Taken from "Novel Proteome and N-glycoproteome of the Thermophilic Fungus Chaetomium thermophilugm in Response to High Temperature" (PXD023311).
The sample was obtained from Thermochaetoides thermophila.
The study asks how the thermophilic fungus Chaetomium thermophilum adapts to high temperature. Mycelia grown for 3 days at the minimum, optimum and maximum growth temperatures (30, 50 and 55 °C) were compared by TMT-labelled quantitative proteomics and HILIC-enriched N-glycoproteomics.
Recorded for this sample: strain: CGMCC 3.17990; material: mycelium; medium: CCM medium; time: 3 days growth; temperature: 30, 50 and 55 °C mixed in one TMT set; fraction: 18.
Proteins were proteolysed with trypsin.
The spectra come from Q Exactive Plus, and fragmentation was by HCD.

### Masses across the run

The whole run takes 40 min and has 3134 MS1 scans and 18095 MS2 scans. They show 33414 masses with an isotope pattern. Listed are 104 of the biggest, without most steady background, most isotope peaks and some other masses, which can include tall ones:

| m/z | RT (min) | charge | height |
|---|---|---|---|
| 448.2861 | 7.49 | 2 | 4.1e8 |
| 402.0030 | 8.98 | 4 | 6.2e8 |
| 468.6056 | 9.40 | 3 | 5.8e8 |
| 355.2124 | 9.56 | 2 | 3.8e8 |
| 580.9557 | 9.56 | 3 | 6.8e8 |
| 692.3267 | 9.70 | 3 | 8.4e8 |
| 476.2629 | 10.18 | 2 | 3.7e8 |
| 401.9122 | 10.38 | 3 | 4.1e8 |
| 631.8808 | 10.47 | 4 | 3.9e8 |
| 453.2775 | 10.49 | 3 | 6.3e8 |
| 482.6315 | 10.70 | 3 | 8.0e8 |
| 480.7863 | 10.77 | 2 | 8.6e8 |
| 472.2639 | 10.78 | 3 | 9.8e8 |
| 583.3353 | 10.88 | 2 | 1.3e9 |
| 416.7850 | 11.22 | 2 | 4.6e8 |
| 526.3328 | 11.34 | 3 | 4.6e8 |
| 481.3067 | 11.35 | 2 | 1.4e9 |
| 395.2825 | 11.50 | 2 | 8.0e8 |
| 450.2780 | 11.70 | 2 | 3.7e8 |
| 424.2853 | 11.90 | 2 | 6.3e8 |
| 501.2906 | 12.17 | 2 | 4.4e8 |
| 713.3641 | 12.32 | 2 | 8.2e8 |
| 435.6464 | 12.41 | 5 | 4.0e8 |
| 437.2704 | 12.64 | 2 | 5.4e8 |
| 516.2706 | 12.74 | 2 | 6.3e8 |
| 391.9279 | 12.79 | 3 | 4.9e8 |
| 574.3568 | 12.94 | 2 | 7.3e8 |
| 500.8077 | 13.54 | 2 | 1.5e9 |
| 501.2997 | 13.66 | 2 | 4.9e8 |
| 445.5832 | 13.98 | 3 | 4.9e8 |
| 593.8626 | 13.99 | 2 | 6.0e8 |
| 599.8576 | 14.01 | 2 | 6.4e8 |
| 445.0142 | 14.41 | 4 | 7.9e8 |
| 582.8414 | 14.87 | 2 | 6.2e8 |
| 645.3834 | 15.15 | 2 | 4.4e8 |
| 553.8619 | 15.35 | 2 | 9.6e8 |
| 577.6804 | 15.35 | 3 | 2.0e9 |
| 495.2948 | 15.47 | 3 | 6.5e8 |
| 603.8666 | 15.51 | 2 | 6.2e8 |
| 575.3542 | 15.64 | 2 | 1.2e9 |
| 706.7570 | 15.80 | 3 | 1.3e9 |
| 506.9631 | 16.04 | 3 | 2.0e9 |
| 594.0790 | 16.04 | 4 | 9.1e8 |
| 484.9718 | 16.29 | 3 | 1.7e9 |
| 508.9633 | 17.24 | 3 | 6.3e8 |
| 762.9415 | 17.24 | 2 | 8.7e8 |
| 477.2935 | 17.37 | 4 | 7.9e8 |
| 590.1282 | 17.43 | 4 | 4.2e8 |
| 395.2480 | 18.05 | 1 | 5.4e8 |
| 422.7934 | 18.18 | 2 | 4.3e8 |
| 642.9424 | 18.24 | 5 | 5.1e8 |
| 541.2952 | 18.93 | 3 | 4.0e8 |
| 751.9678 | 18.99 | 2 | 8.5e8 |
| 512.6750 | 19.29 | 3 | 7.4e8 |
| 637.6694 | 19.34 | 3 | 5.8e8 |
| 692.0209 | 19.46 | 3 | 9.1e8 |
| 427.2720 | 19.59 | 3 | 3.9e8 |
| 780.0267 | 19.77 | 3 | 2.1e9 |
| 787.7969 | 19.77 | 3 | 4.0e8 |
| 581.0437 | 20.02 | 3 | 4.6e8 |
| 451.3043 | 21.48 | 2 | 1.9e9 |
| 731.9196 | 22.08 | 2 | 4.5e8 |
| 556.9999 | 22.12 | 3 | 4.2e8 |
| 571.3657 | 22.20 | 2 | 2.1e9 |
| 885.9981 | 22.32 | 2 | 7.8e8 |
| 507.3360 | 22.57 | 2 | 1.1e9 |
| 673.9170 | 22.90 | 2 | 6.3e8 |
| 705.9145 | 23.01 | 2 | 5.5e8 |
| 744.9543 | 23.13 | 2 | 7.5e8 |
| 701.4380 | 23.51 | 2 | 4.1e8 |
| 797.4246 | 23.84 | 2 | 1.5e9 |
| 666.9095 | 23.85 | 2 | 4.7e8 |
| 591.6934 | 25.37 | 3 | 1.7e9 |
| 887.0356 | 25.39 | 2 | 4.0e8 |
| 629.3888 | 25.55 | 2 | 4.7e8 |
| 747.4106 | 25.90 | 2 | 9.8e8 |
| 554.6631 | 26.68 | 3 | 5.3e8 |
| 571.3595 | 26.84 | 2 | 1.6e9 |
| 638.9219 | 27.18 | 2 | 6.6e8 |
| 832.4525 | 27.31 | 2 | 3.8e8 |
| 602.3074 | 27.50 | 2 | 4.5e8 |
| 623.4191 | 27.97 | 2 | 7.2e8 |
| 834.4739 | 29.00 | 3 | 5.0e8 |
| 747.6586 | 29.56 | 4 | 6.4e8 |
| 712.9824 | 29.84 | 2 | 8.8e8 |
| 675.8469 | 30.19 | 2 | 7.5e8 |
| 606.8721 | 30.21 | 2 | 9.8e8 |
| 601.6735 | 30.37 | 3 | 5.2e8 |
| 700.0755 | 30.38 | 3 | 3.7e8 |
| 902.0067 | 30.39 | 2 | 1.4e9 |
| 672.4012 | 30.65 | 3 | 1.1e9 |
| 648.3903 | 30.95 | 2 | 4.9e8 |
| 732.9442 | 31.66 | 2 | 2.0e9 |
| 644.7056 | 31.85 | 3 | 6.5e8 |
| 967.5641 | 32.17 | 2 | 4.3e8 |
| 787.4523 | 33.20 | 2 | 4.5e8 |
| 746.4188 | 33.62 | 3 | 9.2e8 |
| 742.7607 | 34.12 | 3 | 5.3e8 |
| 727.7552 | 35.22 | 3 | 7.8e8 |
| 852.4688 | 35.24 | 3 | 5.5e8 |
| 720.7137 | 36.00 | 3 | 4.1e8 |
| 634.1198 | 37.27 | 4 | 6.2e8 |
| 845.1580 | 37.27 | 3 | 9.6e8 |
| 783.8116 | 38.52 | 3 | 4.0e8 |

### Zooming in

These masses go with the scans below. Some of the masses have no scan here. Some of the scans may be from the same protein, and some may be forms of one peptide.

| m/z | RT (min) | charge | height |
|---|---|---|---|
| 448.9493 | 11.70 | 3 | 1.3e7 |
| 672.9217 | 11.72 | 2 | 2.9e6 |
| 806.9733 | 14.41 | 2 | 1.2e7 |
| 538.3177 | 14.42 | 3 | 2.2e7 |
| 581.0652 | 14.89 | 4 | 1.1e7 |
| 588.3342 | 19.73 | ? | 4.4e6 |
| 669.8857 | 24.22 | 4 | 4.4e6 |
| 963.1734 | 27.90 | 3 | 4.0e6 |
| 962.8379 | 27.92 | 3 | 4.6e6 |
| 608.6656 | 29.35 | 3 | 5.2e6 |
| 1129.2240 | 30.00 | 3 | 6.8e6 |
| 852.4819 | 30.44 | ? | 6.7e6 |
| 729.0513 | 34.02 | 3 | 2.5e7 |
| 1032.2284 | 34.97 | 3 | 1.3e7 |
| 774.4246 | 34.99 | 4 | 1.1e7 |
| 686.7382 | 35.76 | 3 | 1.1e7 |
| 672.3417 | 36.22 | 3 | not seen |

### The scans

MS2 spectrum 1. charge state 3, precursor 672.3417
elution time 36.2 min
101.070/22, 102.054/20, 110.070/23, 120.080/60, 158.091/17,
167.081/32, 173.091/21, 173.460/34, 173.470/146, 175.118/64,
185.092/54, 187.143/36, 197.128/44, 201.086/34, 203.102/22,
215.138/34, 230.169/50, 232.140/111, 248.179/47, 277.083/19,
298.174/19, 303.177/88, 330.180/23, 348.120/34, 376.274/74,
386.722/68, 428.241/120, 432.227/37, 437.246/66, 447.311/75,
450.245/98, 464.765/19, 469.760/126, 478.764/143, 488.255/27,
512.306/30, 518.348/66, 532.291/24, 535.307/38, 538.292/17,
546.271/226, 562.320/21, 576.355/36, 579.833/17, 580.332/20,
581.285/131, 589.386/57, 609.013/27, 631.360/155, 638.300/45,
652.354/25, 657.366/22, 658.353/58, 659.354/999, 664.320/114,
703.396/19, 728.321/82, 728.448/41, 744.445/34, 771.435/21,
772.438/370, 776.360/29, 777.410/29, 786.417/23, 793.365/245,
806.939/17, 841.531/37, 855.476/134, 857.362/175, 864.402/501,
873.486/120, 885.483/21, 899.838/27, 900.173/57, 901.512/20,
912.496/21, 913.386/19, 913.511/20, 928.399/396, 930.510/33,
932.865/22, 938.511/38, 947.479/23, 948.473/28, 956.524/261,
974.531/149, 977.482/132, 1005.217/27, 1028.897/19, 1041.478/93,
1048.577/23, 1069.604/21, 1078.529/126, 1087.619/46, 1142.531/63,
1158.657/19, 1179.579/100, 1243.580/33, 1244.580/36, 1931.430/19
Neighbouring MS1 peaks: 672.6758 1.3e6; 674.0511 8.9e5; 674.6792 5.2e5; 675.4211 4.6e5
Proposed sequence: (+229.16)-SDGGLITTIAEM(+15.99)MFAGR 95%
Protein: Phosphoribosylformylglycinamidine synthase (CTHT_0031290, G0S4K1, Chaetomium thermophilum)
Fragment ions:
659.354,b5
864.402,y8-CH4SO
928.399,y8
772.438,b6
956.524,b8-H2O
793.365,y7-CH4SO
546.271,b4
857.362,y7
631.360,a5
974.531,b8
855.476,b7-H2O
977.482,y9-CH4SO
581.285,y5
1078.529,y10-CH4SO
873.486,b7
664.320,y6-CH4SO
232.140,y2
1179.579,y11-CH4SO
450.245,y4
1041.478,y9
303.177,y3
728.321,y6
175.118,y1
1142.531,y10
120.080,Imm-F
185.092,TT-H2O internal
230.169,tag ion
1087.619,b9
197.128,IT-H2O internal
432.227,b2
187.143,IT-CO internal
1244.580,y11 isotope
215.138,IT internal
348.120,AEM(+15.99) internal
201.086,AE internal
744.445,a6
1243.580,y11
203.102,TT internal
173.091,AE-CO internal
1069.604,b9-H2O
102.054,Imm-E
277.083,EM(+15.99) internal
1158.657,b10
158.091,y1-NH3

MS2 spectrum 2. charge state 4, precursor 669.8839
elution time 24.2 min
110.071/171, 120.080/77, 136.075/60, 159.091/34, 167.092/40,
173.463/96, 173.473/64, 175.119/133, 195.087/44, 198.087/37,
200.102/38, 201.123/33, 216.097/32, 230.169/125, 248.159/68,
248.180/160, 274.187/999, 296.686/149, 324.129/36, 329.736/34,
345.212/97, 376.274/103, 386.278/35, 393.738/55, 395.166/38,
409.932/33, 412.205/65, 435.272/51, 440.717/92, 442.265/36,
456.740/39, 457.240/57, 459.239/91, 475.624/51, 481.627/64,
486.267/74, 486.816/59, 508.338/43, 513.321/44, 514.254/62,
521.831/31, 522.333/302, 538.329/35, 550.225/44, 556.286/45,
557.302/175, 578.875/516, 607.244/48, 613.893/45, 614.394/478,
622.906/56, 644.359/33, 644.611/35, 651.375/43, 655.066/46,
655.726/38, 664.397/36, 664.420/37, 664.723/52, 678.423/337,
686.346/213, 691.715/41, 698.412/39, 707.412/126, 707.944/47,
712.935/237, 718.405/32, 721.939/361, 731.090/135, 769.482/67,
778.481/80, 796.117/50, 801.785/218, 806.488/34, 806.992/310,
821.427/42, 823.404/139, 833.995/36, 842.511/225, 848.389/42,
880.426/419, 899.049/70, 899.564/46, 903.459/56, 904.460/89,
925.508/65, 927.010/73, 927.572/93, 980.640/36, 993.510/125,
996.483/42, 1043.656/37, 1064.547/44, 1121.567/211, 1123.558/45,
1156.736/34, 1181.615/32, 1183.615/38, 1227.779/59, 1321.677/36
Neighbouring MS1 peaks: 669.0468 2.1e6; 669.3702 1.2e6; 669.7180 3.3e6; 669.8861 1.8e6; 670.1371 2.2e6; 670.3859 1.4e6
Proposed sequence: (+229.16)-K(+229.16)ALGGSALAQSLGAIGHEAPDVR 99%
Protein: Phosphoribosylformylglycinamidine synthase (CTHT_0031290, G0S4K1, Chaetomium thermophilum)
Fragment ions:
274.187,y2
578.875,b8++
614.394,b9++
880.426,y8
721.939,b11++
678.423,b10++
806.992,b13++
522.333,b7++
712.935,b11-H2O++
842.511,b14++
801.785,b21+++
686.346,y6
1121.567,y11
557.302,y5
110.071,Imm-H
823.404,y7
731.090,b19+++
175.119,y1
707.412,b18+++
230.169,tag ion
993.510,y9
440.717,y8++
778.481,b12++
486.267,y4
899.049,b15++
769.482,b12-H2O++
412.205,y7++
486.816,b6++
1227.779,b9
1064.547,y10
195.087,GH internal
167.092,GH-CO internal
200.102,AQ internal
395.166,GHEA internal
198.087,QS-H2O internal
1043.656,b7
664.397,b17+++
1321.677,y13
833.995,b14-NH3++
324.129,GHE internal
386.278,b3++
329.736,b2++
1156.736,b8
201.123,SL internal
216.097,QS internal

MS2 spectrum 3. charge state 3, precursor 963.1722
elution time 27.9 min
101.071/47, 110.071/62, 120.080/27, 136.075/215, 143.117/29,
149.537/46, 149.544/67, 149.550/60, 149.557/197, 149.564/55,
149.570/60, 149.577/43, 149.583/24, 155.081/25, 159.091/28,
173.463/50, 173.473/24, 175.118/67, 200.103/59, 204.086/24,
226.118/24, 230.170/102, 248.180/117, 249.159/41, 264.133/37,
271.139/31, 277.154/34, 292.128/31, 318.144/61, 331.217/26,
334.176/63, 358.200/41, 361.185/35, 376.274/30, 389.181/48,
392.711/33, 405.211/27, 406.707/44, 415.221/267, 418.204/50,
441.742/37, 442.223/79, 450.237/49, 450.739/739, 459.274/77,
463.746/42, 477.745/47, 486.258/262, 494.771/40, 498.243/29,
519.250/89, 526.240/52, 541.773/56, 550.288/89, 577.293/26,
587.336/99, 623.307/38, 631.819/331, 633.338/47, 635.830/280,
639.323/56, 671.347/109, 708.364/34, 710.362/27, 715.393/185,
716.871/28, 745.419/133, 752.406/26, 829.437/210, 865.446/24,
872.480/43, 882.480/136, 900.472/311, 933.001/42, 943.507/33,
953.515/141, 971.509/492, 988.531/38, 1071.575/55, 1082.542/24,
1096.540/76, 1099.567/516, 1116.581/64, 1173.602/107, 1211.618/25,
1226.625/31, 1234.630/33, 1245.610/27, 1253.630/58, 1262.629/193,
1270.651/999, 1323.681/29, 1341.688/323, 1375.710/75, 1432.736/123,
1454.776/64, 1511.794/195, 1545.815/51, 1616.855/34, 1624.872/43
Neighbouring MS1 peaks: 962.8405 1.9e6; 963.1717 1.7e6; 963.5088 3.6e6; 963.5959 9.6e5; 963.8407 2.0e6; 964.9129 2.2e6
Proposed sequence: (+229.16)-TQQQNAAQYLGIAPGYAHLLTGADR isolated at M+1 99%
Protein: RNA recognition motif-containing protein (CTHT_0069940, G0SHG5, Chaetomium thermophilum)
Fragment ions:
1270.651,y12
1099.567,b8
971.509,b7
1341.688,y13
900.472,b6
635.830,y12++
136.075,Imm-Y
829.437,b5
1511.794,y15
1262.629,b9
715.393,b4
953.515,y9
882.480,y8
745.419,y7
1432.736,b11
671.347,y13++
1173.602,y11
230.170,tag ion
587.336,b3
519.250,y5
459.274,b2
1375.710,b10
175.118,y1
1454.776,y14
1116.581,y10
334.176,YLG internal
110.071,Imm-H
318.144,PGY internal
200.103,AQ internal
1253.630,y12-NH3
639.323,PGYAHL internal
1071.575,a8
526.240,PGYAH internal
1545.815,b12
418.204,y4
389.181,APGY internal
101.071,Imm-Q
872.480,a6
1624.872,y16
249.159,YL-CO internal
264.133,QY-CO internal
441.742,y8++
361.185,y3
277.154,YL internal
1616.855,b13
1234.630,a9
271.139,AAQ internal
292.128,QY internal
1323.681,y13-H2O
1245.610,b9-NH3
405.211,QYL internal
331.217,b1
155.081,PG internal
1082.542,b8-NH3
865.446,y8-NH3
226.118,APG internal

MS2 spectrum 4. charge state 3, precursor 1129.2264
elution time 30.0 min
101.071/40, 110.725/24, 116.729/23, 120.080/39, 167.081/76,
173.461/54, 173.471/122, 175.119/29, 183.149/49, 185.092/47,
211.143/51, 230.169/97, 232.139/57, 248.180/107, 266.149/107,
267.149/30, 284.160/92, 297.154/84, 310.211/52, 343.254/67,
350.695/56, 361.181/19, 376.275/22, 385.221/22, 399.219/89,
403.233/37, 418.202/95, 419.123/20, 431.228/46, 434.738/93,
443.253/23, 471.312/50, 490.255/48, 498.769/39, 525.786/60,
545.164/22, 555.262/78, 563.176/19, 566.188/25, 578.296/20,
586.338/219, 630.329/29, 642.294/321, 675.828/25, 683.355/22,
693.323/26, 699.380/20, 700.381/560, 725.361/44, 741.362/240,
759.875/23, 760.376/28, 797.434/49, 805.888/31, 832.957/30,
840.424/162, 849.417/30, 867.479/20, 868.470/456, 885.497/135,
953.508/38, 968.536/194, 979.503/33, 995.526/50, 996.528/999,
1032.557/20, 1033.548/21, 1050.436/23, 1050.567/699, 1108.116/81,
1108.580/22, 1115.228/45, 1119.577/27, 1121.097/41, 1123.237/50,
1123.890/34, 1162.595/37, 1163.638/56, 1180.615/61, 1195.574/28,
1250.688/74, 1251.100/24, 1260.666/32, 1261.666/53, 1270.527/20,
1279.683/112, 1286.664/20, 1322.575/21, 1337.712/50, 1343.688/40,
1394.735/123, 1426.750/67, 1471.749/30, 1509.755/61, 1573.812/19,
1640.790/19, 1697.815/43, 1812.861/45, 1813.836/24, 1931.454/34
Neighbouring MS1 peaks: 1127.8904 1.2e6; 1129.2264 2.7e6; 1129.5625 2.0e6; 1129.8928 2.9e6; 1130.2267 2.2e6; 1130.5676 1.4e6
Proposed sequence: (+229.16)-IQDNPAQPSVFFN(+0.98)GMDGSSLPIVVSHGEGR 90%
Protein: Phosphoribosylformylglycinamidine synthase (CTHT_0031290, G0S4K1, Chaetomium thermophilum)
Fragment ions:
996.528,b7
1050.567,y10
700.381,b4
868.470,b6
642.294,y6
741.362,y7
586.338,b3
968.536,a7
840.424,y8
1394.735,y14
1279.683,b10
266.149,PSV-H2O internal
230.169,tag ion
418.202,y4
284.160,PSV internal
297.154,PAQ internal
555.262,y5
167.081,PS-H2O internal
1250.688,y12
1426.750,b11
343.254,b1
1180.615,b9
1509.755,y15
525.786,y10++
232.139,y2
1163.638,y11
1261.666,b10-H2O
310.211,PIV internal
211.143,LP internal
471.312,b2
1337.712,y13
183.149,LP-CO internal
797.434,b5
185.092,PS internal
431.228,PSVF internal
1812.861,y18
1697.815,y17
101.071,Imm-Q
120.080,Imm-F
953.508,y9
1162.595,b9-H2O
979.503,b7-NH3
849.417,y17++
175.119,y1
1195.574,y23++
693.323,PSVFFN(+0.98) internal
1251.100,y24-NH3++
683.355,b4-NH3
1033.548,y10-NH3
578.296,PSVFF internal
1032.557,y10-H2O
419.123,N(+0.98)GMD internal
1573.812,b12
1640.790,y16
361.181,y3

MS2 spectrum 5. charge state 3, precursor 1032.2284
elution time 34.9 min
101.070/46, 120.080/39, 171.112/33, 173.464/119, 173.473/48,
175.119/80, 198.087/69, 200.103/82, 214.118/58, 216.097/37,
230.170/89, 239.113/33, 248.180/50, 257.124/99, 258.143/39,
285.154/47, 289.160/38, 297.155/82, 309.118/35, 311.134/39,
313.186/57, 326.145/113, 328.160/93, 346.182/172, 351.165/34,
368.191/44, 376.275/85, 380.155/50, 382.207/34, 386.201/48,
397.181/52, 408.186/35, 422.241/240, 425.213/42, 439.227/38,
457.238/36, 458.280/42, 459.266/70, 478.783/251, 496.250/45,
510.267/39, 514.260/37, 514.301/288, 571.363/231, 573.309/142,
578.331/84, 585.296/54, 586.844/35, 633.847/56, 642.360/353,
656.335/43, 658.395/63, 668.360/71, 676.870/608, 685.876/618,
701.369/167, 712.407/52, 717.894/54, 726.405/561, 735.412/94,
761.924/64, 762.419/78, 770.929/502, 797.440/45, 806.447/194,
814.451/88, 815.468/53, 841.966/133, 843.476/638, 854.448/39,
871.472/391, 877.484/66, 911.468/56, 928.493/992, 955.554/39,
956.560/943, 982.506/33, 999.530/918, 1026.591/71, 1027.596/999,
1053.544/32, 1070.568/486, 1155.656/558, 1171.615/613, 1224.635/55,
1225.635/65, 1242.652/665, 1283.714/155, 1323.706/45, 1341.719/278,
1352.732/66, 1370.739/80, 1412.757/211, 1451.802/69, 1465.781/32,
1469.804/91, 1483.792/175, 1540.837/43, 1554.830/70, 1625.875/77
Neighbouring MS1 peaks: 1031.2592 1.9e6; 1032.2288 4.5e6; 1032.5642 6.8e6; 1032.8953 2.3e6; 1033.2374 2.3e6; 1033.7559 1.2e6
Proposed sequence: (+229.16)-DLISNALAQQSVAAAAVATAAGGIQNLGNR 99%
Protein: RNA recognition motif-containing protein (CTHT_0069940, G0SHG5, Chaetomium thermophilum)
Fragment ions:
1027.596,b8
928.493,y9
956.560,b7
999.530,y10
1242.652,y13
843.476,b6
1171.615,y12
1155.656,b9
1070.568,y11
871.472,y8
1341.719,y14
571.363,b3
1412.757,y15
1483.792,y16
346.182,y3
701.369,y6
1283.714,b10
573.309,y5
257.124,QQ internal
328.160,AQQ internal
1469.804,b12
230.170,tag ion
814.451,y7
200.103,AQ internal
175.119,y1
1370.739,b11
1625.875,y18
459.266,y4
1554.830,y17
1451.802,b12-H2O
198.087,QS-H2O internal
1352.732,b11-H2O
1225.635,y13-NH3
658.395,b4
214.118,AAA internal
313.186,LAQ internal
911.468,y9-NH3
1224.635,y13-H2O
386.201,ISNA internal
285.154,NLG internal
101.070,Imm-Q
1323.706,y14-H2O
1540.837,b13
458.280,b2
258.143,SVA internal
854.448,y8-NH3
289.160,y2
216.097,QS internal
982.506,y10-NH3
171.112,VA internal
1465.781,y16-H2O
1053.544,y11-NH3

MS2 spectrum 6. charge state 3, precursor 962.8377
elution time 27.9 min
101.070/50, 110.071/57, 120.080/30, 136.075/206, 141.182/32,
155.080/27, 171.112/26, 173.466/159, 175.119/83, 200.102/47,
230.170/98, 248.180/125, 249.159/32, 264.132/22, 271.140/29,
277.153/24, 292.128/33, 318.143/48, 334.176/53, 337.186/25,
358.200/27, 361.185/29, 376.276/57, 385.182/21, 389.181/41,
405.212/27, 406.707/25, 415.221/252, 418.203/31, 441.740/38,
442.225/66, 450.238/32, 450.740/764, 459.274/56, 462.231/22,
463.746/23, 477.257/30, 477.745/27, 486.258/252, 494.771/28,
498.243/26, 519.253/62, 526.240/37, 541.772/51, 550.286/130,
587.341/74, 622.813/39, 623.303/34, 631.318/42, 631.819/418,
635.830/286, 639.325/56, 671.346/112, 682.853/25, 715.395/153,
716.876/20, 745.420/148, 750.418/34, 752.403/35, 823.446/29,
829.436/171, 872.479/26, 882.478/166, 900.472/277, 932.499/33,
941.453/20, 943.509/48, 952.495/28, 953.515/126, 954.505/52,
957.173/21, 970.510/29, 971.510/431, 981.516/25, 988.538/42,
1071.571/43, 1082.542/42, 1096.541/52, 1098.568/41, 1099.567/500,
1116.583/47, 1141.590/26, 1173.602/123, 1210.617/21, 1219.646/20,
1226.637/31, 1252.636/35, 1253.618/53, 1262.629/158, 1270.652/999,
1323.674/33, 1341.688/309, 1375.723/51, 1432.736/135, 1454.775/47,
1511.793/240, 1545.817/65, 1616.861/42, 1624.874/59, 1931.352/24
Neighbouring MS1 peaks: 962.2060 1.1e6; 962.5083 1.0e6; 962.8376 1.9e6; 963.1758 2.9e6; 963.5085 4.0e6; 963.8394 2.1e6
Proposed sequence: (+229.16)-TQQQNAAQYLGIAPGYAHLLTGADR 99%
Protein: RNA recognition motif-containing protein (CTHT_0069940, G0SHG5, Chaetomium thermophilum)
Fragment ions:
1270.652,y12
1099.567,b8
971.510,b7
1341.688,y13
635.830,y12++
900.472,b6
1511.793,y15
136.075,Imm-Y
829.436,b5
882.478,y8
1262.629,b9
715.395,b4
745.420,y7
1432.736,b11
953.515,y9
1173.602,y11
671.346,y13++
230.170,tag ion
175.119,y1
587.341,b3
1545.817,b12
519.253,y5
1624.874,y16
110.071,Imm-H
639.325,PGYAHL internal
459.274,b2
1253.618,y12-NH3
334.176,YLG internal
1375.723,b10
101.070,Imm-Q
943.509,a7
318.143,PGY internal
1454.775,y14
200.102,AQ internal
1116.583,y10
1071.571,a8
1616.861,b13
1082.542,b8-NH3
389.181,APGY internal
1098.568,y10-H2O
441.740,y8++
526.240,PGYAH internal
1252.636,y12-H2O
1323.674,y13-H2O
292.128,QY internal
249.159,YL-CO internal
1226.637,b21-NH3++
418.203,y4
477.257,y9++
361.185,y3
271.140,AAQ internal
155.080,PG internal
405.212,QYL internal
872.479,a6
1141.590,y22-H2O++
171.112,LG internal
277.153,YL internal
264.132,QY-CO internal
462.231,QYLG internal
957.173,parent-NH3+++
385.182,QQQ internal

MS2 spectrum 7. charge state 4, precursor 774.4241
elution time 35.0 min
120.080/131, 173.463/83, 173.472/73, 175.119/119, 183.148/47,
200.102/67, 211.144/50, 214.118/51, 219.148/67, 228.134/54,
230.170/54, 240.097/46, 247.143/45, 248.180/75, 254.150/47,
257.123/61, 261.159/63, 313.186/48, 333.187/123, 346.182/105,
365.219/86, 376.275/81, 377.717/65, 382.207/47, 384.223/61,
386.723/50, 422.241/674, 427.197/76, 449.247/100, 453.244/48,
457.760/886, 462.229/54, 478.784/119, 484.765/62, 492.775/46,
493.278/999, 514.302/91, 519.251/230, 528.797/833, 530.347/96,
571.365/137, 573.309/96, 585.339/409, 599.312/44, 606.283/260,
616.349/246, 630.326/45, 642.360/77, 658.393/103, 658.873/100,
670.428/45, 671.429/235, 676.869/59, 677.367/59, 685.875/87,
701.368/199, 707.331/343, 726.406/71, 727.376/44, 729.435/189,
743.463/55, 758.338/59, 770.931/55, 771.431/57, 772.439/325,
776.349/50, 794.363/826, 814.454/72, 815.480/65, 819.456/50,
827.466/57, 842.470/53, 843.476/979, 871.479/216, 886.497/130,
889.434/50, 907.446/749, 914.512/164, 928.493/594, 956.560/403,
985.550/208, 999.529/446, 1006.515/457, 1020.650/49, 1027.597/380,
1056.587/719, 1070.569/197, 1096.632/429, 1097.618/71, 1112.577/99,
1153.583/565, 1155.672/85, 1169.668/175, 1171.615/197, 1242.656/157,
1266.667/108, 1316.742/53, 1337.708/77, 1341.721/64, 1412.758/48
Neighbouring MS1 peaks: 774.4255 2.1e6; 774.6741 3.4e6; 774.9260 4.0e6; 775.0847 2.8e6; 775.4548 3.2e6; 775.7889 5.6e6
The same neutral mass as scan 5, at another charge and at about the same time. The peaks in common include that scan's y8, y9, y10, y11, y12, y13, y14 and y15.
Proposed sequence: (+229.16)-DLISNALAQQSVAAAAVATAAGGIQNLGNR 99%
Protein: RNA recognition motif-containing protein (CTHT_0069940, G0SHG5, Chaetomium thermophilum)
Fragment ions:
843.476,b6
928.493,y9
999.529,y10
956.560,b7
1027.597,b8
772.439,b5
871.479,y8
701.368,y6
1171.615,y12
1070.569,y11
1242.656,y13
571.365,b3
175.119,y1
346.182,y3
658.393,b4
573.309,y5
814.454,y7
200.102,AAG internal
815.480,a6
1341.721,y14
257.123,AAGG internal
384.223,ALAQ internal
228.134,GGI internal
230.170,tag ion
214.118,AAA internal
313.186,LAQ internal
1412.758,y15
Apparently also in the isolation window: (+229.16)-ASLDLNAAAIFVLSTSGESAR (3+, m/z 774.75): y3 333.187, y4 462.229, y5 519.251, y6 606.283, b4 616.349, y7 707.331, b5 729.435, y8 794.363, y9 907.446, b7 914.512, b8 985.550, y10 1006.515, b9 1056.587, y11 1153.583, b10 1169.668, y12 1266.667, b11 1316.742, y13 1337.708

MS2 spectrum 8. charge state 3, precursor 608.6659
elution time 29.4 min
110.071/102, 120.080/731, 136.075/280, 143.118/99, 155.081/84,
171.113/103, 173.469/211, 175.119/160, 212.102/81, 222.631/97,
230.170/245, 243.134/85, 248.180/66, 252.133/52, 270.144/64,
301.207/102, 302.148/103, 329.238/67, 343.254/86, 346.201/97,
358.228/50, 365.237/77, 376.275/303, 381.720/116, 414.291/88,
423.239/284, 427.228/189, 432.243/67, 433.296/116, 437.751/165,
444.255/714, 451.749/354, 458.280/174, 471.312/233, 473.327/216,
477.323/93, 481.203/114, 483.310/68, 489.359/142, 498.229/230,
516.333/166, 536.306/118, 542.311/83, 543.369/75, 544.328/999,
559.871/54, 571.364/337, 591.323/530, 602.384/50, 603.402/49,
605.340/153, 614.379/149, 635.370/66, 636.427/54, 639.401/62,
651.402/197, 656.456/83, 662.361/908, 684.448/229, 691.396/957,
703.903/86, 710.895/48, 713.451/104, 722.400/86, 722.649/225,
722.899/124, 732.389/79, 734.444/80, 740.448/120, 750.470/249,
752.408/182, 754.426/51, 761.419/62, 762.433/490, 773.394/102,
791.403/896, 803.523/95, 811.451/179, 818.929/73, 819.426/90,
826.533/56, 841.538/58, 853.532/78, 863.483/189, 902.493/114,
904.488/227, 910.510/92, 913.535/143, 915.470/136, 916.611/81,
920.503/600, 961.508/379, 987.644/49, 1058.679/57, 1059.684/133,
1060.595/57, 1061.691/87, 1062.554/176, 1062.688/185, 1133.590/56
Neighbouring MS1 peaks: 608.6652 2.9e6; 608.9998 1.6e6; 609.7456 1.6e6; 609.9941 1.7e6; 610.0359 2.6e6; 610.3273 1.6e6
Proposed sequence: (+229.16)-GASVFATGLEAFPATR 99%
Protein: Peptide N-acetyl-beta-D-glucosaminyl asparaginase amidase A N-terminal domain-containing protein (CTHT_0051300, G0SDC6, Chaetomium thermophilum)
Fragment ions:
544.328,b4
691.396,b5
662.361,y6
791.403,y7
120.080,Imm-F
444.255,y4
920.503,b8
591.323,y5
762.433,b6
961.508,y9
230.170,tag ion
904.488,y8
427.228,y4-NH3
863.483,b7
1062.554,y10
516.333,a4
175.119,y1
902.493,b8-H2O
171.113,GL internal
773.394,y7-H2O
143.118,GL-CO internal
222.631,y4++
243.134,LE internal
270.144,PAT internal
1133.590,y11
252.133,PAT-H2O internal
358.228,b2

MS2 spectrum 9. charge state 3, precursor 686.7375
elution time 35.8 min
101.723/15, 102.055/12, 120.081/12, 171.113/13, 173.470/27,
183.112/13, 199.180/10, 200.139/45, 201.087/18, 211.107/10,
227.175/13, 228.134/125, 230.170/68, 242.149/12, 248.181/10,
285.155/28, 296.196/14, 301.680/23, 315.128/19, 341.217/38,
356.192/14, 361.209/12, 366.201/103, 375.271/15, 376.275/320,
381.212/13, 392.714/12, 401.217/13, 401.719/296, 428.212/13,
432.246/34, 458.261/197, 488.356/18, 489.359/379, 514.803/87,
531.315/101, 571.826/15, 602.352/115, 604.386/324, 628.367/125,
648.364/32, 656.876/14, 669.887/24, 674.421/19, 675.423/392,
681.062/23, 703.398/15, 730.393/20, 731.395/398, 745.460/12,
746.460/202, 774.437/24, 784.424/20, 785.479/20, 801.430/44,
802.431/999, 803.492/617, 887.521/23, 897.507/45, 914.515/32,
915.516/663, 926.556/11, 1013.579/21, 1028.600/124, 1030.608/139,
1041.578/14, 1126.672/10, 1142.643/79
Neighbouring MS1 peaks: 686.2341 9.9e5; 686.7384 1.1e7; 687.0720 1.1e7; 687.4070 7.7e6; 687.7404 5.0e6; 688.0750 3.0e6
Proposed sequence: (+229.16)-MAVAEALLNLGAADIK(+229.16) 99%
Protein: Phosphoribosylformylglycinamidine synthase (CTHT_0031290, G0S4K1, Chaetomium thermophilum)
Fragment ions:
802.431,b6
915.516,b7
731.395,b5
675.423,y4
489.359,y2
604.386,y3
376.275,y1
746.460,y5
1030.608,y8
228.134,LN internal
1028.600,b8
602.352,b4
531.315,b3
1142.643,b9
230.170,tag ion
897.507,b7-H2O
200.139,LN-CO internal
341.217,LLN internal
432.246,b2
285.155,NLG internal
774.437,a6
887.521,a7
681.062,parent-NH3+++
1013.579,y8-NH3
784.424,b6-H2O
315.128,GAAD internal
201.087,AE internal
703.398,a5
356.192,NLGA internal
227.175,LL internal
171.113,AV internal
361.209,b1
102.055,Imm-E
242.149,AVA internal
199.180,LL-CO internal
1126.672,y9-NH3

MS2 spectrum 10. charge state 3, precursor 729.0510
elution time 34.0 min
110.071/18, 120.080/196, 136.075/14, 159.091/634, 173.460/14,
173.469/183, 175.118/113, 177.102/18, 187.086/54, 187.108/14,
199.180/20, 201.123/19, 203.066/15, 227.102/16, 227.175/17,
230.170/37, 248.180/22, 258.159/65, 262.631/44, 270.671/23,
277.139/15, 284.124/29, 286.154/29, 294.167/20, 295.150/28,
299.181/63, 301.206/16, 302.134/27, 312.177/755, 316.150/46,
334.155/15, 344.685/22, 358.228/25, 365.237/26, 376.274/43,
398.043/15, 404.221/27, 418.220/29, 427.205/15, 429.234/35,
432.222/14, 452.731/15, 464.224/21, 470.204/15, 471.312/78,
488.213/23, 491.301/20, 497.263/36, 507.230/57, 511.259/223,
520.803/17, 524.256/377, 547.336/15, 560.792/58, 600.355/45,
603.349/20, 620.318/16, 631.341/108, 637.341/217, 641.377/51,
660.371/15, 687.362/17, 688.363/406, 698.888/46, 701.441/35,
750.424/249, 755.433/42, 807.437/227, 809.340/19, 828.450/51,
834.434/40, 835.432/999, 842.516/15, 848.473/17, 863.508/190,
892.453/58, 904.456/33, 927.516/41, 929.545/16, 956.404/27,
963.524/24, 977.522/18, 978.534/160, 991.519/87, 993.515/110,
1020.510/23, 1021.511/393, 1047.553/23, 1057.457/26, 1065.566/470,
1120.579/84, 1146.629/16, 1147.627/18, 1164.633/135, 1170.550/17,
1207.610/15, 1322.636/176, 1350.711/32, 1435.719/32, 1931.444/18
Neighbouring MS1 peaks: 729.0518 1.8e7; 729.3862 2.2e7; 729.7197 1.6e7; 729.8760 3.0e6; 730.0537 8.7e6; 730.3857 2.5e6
Proposed sequence: (+229.16)-AGLC(+57.02)GFWVSDLLIPDHR 99%
Protein: Phosphoribosylformylglycinamidine synthase (CTHT_0031290, G0S4K1, Chaetomium thermophilum)
Fragment ions:
835.432,b6
312.177,y2
159.091,Imm-W
1065.566,y9
688.363,b5
1021.511,b7
524.256,y4
750.424,y6
807.437,a6
637.341,y5
120.080,Imm-F
863.508,y7
1322.636,b10
978.534,y8
1164.633,y10
175.118,y1
993.515,a7
631.341,b4
1120.579,b8
471.312,b3
258.159,WV-CO internal
507.230,y4-NH3
316.150,SDL internal
262.631,y4++
230.170,tag ion
429.234,SDLL internal
1350.711,y11
1435.719,b11
286.154,WV internal
284.124,VSD-H2O internal
295.150,y2-NH3
302.134,VSD internal
358.228,b2
488.213,WVSD internal
1047.553,y9-H2O
199.180,LL-CO internal
294.167,y2-H2O
603.349,a4
110.071,Imm-H
1147.627,y10-H2O isotope
227.175,LL internal
1146.629,y10-H2O
620.318,y5-NH3
301.206,b1
203.066,SD internal
427.205,y3
660.371,a5
334.155,FW internal
1207.610,b9
187.108,VS internal

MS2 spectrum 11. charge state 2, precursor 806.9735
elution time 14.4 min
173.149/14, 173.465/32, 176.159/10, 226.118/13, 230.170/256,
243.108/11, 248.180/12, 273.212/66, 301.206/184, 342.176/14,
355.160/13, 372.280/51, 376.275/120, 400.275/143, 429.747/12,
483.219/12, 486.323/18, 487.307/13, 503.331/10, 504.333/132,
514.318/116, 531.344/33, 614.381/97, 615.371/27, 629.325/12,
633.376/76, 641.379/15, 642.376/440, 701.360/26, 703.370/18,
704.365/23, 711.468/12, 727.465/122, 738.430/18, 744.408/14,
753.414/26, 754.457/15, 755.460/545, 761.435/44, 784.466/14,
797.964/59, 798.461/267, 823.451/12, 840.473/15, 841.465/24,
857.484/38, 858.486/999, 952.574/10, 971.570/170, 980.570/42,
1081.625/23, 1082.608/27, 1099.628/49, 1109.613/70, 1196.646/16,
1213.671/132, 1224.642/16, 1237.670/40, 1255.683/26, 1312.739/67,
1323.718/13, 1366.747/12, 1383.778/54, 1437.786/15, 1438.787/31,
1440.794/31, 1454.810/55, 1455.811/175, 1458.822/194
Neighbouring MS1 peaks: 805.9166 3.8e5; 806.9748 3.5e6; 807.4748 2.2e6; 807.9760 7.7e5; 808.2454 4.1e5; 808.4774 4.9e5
Proposed sequence: (+229.16)-AVNQLPQEQK(+229.16) 99%
Protein: RNA recognition motif-containing protein (CTHT_0069940, G0SHG5, Chaetomium thermophilum)
Fragment ions:
858.486,y5
755.460,b5
642.376,b4
798.461,parent-NH3++
230.170,tag ion
301.206,b1
971.570,y6
400.275,b2
1213.671,y8
504.333,y2
727.465,a5
376.275,y1
514.318,b3
614.381,a4
633.376,y3
1109.613,b8
1312.739,y9
273.212,a1
797.964,parent-H2O++
372.280,a2
1099.628,y7
761.435,y4
980.570,b7
1237.670,b9
615.371,y3-H2O
1082.608,y7-NH3
841.465,y5-NH3
1081.625,y7-H2O
738.430,b5-NH3
486.323,a3
1196.646,y8-NH3
840.473,y5-H2O
744.408,y4-NH3
342.176,VNQ internal
487.307,y2-NH3
226.118,PQ internal
355.160,PQE internal
429.747,y5++
483.219,PQEQ internal
243.108,NQ internal
952.574,a7

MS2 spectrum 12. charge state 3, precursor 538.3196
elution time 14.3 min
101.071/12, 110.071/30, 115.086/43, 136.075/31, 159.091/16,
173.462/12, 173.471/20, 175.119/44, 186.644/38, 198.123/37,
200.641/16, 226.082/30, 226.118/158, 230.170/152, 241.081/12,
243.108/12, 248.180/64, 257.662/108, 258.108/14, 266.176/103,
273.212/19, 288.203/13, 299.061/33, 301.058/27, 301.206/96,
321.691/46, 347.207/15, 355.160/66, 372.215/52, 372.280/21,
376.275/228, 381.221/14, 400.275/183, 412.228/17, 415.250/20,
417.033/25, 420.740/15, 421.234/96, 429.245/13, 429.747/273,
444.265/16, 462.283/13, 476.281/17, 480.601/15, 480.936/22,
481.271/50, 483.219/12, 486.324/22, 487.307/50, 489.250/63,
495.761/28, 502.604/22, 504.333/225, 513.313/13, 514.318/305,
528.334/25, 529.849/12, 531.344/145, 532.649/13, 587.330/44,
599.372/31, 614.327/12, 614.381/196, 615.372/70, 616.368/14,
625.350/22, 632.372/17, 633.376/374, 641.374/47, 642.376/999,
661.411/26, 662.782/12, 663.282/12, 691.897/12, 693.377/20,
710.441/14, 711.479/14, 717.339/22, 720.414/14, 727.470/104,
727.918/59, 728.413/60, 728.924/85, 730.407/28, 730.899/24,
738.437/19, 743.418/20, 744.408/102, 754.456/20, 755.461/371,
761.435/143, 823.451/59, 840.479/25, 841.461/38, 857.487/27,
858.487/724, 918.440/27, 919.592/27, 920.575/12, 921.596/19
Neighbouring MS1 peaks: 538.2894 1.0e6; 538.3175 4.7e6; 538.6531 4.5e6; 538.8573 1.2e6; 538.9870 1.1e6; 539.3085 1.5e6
Same neutral mass as scan 11, at another charge and at about the same time. Shared peaks include that scan's b4, b5, y1, y2, y3, y4, y5 and y5++.
Proposed sequence: (+229.16)-AVNQLPQEQK(+229.16) 99%
Protein: RNA recognition motif-containing protein (CTHT_0069940, G0SHG5, Chaetomium thermophilum)
Fragment ions:
642.376,b4
858.487,y5
633.376,y3
755.461,b5
514.318,b3
429.747,y5++
376.275,y1
504.333,y2
614.381,a4
400.275,b2
226.118,PQ internal
230.170,tag ion
761.435,y4
727.470,a5
744.408,y4-NH3
421.234,y5-NH3++
301.206,b1
355.160,PQE internal
372.215,y4-H2O++
487.307,y2-NH3
841.461,y5-NH3
198.123,PQ-CO internal
840.479,y5-H2O
486.324,a3
625.350,b4-NH3
372.280,a2
743.418,y4-H2O
738.437,b5-NH3
273.212,a1
420.740,y5-H2O++
258.108,QE internal
381.221,y4++
483.219,PQEQ internal
243.108,NQ internal
101.071,Imm-Q

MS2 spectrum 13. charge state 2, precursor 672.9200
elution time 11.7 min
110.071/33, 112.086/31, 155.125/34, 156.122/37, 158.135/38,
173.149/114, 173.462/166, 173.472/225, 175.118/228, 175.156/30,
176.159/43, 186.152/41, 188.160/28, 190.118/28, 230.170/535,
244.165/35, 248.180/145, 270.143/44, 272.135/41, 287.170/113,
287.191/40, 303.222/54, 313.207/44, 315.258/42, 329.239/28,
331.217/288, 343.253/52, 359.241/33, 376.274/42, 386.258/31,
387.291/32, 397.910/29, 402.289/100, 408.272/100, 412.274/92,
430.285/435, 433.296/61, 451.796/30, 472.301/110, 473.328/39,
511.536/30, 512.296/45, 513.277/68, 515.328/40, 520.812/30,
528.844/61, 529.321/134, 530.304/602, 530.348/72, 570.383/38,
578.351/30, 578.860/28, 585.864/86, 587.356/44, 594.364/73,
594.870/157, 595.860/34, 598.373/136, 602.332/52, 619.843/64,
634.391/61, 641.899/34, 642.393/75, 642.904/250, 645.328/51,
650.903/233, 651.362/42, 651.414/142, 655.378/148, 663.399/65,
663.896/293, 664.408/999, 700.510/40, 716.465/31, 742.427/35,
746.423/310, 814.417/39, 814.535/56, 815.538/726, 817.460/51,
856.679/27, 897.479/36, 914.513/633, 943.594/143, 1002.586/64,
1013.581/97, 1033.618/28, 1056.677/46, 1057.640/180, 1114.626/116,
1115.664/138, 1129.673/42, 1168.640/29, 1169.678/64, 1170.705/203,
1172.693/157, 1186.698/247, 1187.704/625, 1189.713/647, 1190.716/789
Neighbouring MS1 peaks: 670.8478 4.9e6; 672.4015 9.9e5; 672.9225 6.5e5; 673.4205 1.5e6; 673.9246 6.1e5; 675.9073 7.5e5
Proposed sequence: (+229.16)-LK(+229.16)DQINR 99%
Protein: Phosphoribosylformylglycinamidine synthase (CTHT_0031290, G0S4K1, Chaetomium thermophilum)
Fragment ions:
664.408,parent-NH3++
815.538,b3
530.304,y4
230.170,tag ion
175.118,y1
943.594,b4
472.301,b4++
585.864,b6++
513.277,y4-NH3
1002.586,y6
528.844,b5++
343.253,b1
645.328,y5
1056.677,b5
512.296,y4-H2O
315.258,a1
272.135,y2-NH3
700.510,b2
112.086,Imm-R-NH3

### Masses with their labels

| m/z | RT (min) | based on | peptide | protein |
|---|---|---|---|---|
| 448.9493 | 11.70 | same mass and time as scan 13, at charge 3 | (+229.16)-LK(+229.16)DQINR | Phosphoribosylformylglycinamidine synthase (G0S4K1) |
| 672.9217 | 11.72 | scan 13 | (+229.16)-LK(+229.16)DQINR | Phosphoribosylformylglycinamidine synthase (G0S4K1) |
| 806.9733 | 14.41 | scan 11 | (+229.16)-AVNQLPQEQK(+229.16) | RNA recognition motif-containing protein (G0SHG5) |
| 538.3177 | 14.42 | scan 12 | (+229.16)-AVNQLPQEQK(+229.16) | RNA recognition motif-containing protein (G0SHG5) |
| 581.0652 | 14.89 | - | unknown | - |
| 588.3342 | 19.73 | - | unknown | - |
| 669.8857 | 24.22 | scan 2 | (+229.16)-K(+229.16)ALGGSALAQSLGAIGHEAPDVR | Phosphoribosylformylglycinamidine synthase (G0S4K1) |
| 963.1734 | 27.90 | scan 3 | (+229.16)-TQQQNAAQYLGIAPGYAHLLTGADR isolated at M+1 | RNA recognition motif-containing protein (G0SHG5) |
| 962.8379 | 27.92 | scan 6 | (+229.16)-TQQQNAAQYLGIAPGYAHLLTGADR | RNA recognition motif-containing protein (G0SHG5) |
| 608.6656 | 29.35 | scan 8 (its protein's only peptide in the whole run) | (+229.16)-GASVFATGLEAFPATR | Peptide N-acetyl-beta-D-glucosaminyl asparaginase amidase A N-terminal domain-containing protein (G0SDC6) (rests on one peptide) |
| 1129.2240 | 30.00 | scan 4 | (+229.16)-IQDNPAQPSVFFN(+0.98)GMDGSSLPIVVSHGEGR | Phosphoribosylformylglycinamidine synthase (G0S4K1) |
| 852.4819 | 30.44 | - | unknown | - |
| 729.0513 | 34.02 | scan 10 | (+229.16)-AGLC(+57.02)GFWVSDLLIPDHR | Phosphoribosylformylglycinamidine synthase (G0S4K1) |
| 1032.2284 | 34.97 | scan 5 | (+229.16)-DLISNALAQQSVAAAAVATAAGGIQNLGNR | RNA recognition motif-containing protein (G0SHG5) |
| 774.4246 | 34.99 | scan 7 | (+229.16)-DLISNALAQQSVAAAAVATAAGGIQNLGNR | RNA recognition motif-containing protein (G0SHG5) |
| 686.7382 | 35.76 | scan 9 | (+229.16)-MAVAEALLNLGAADIK(+229.16) | Phosphoribosylformylglycinamidine synthase (G0S4K1) |
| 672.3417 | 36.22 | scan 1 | (+229.16)-SDGGLITTIAEM(+15.99)MFAGR | Phosphoribosylformylglycinamidine synthase (G0S4K1) |

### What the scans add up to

- Scans 1, 2, 4, 9, 10 and 13: 6 peptides of Phosphoribosylformylglycinamidine synthase (CTHT_0031290, G0S4K1, Chaetomium thermophilum). These scans cover residues 20-26, 336-352, 745-760, 877-899, 927-943 and 1227-1256 of its 1355 residues.
- Scans 3, 5, 6, 7, 11 and 12: 3 peptides of RNA recognition motif-containing protein (CTHT_0069940, G0SHG5, Chaetomium thermophilum). These scans cover residues 339-348 and 368-422 of its 801 residues.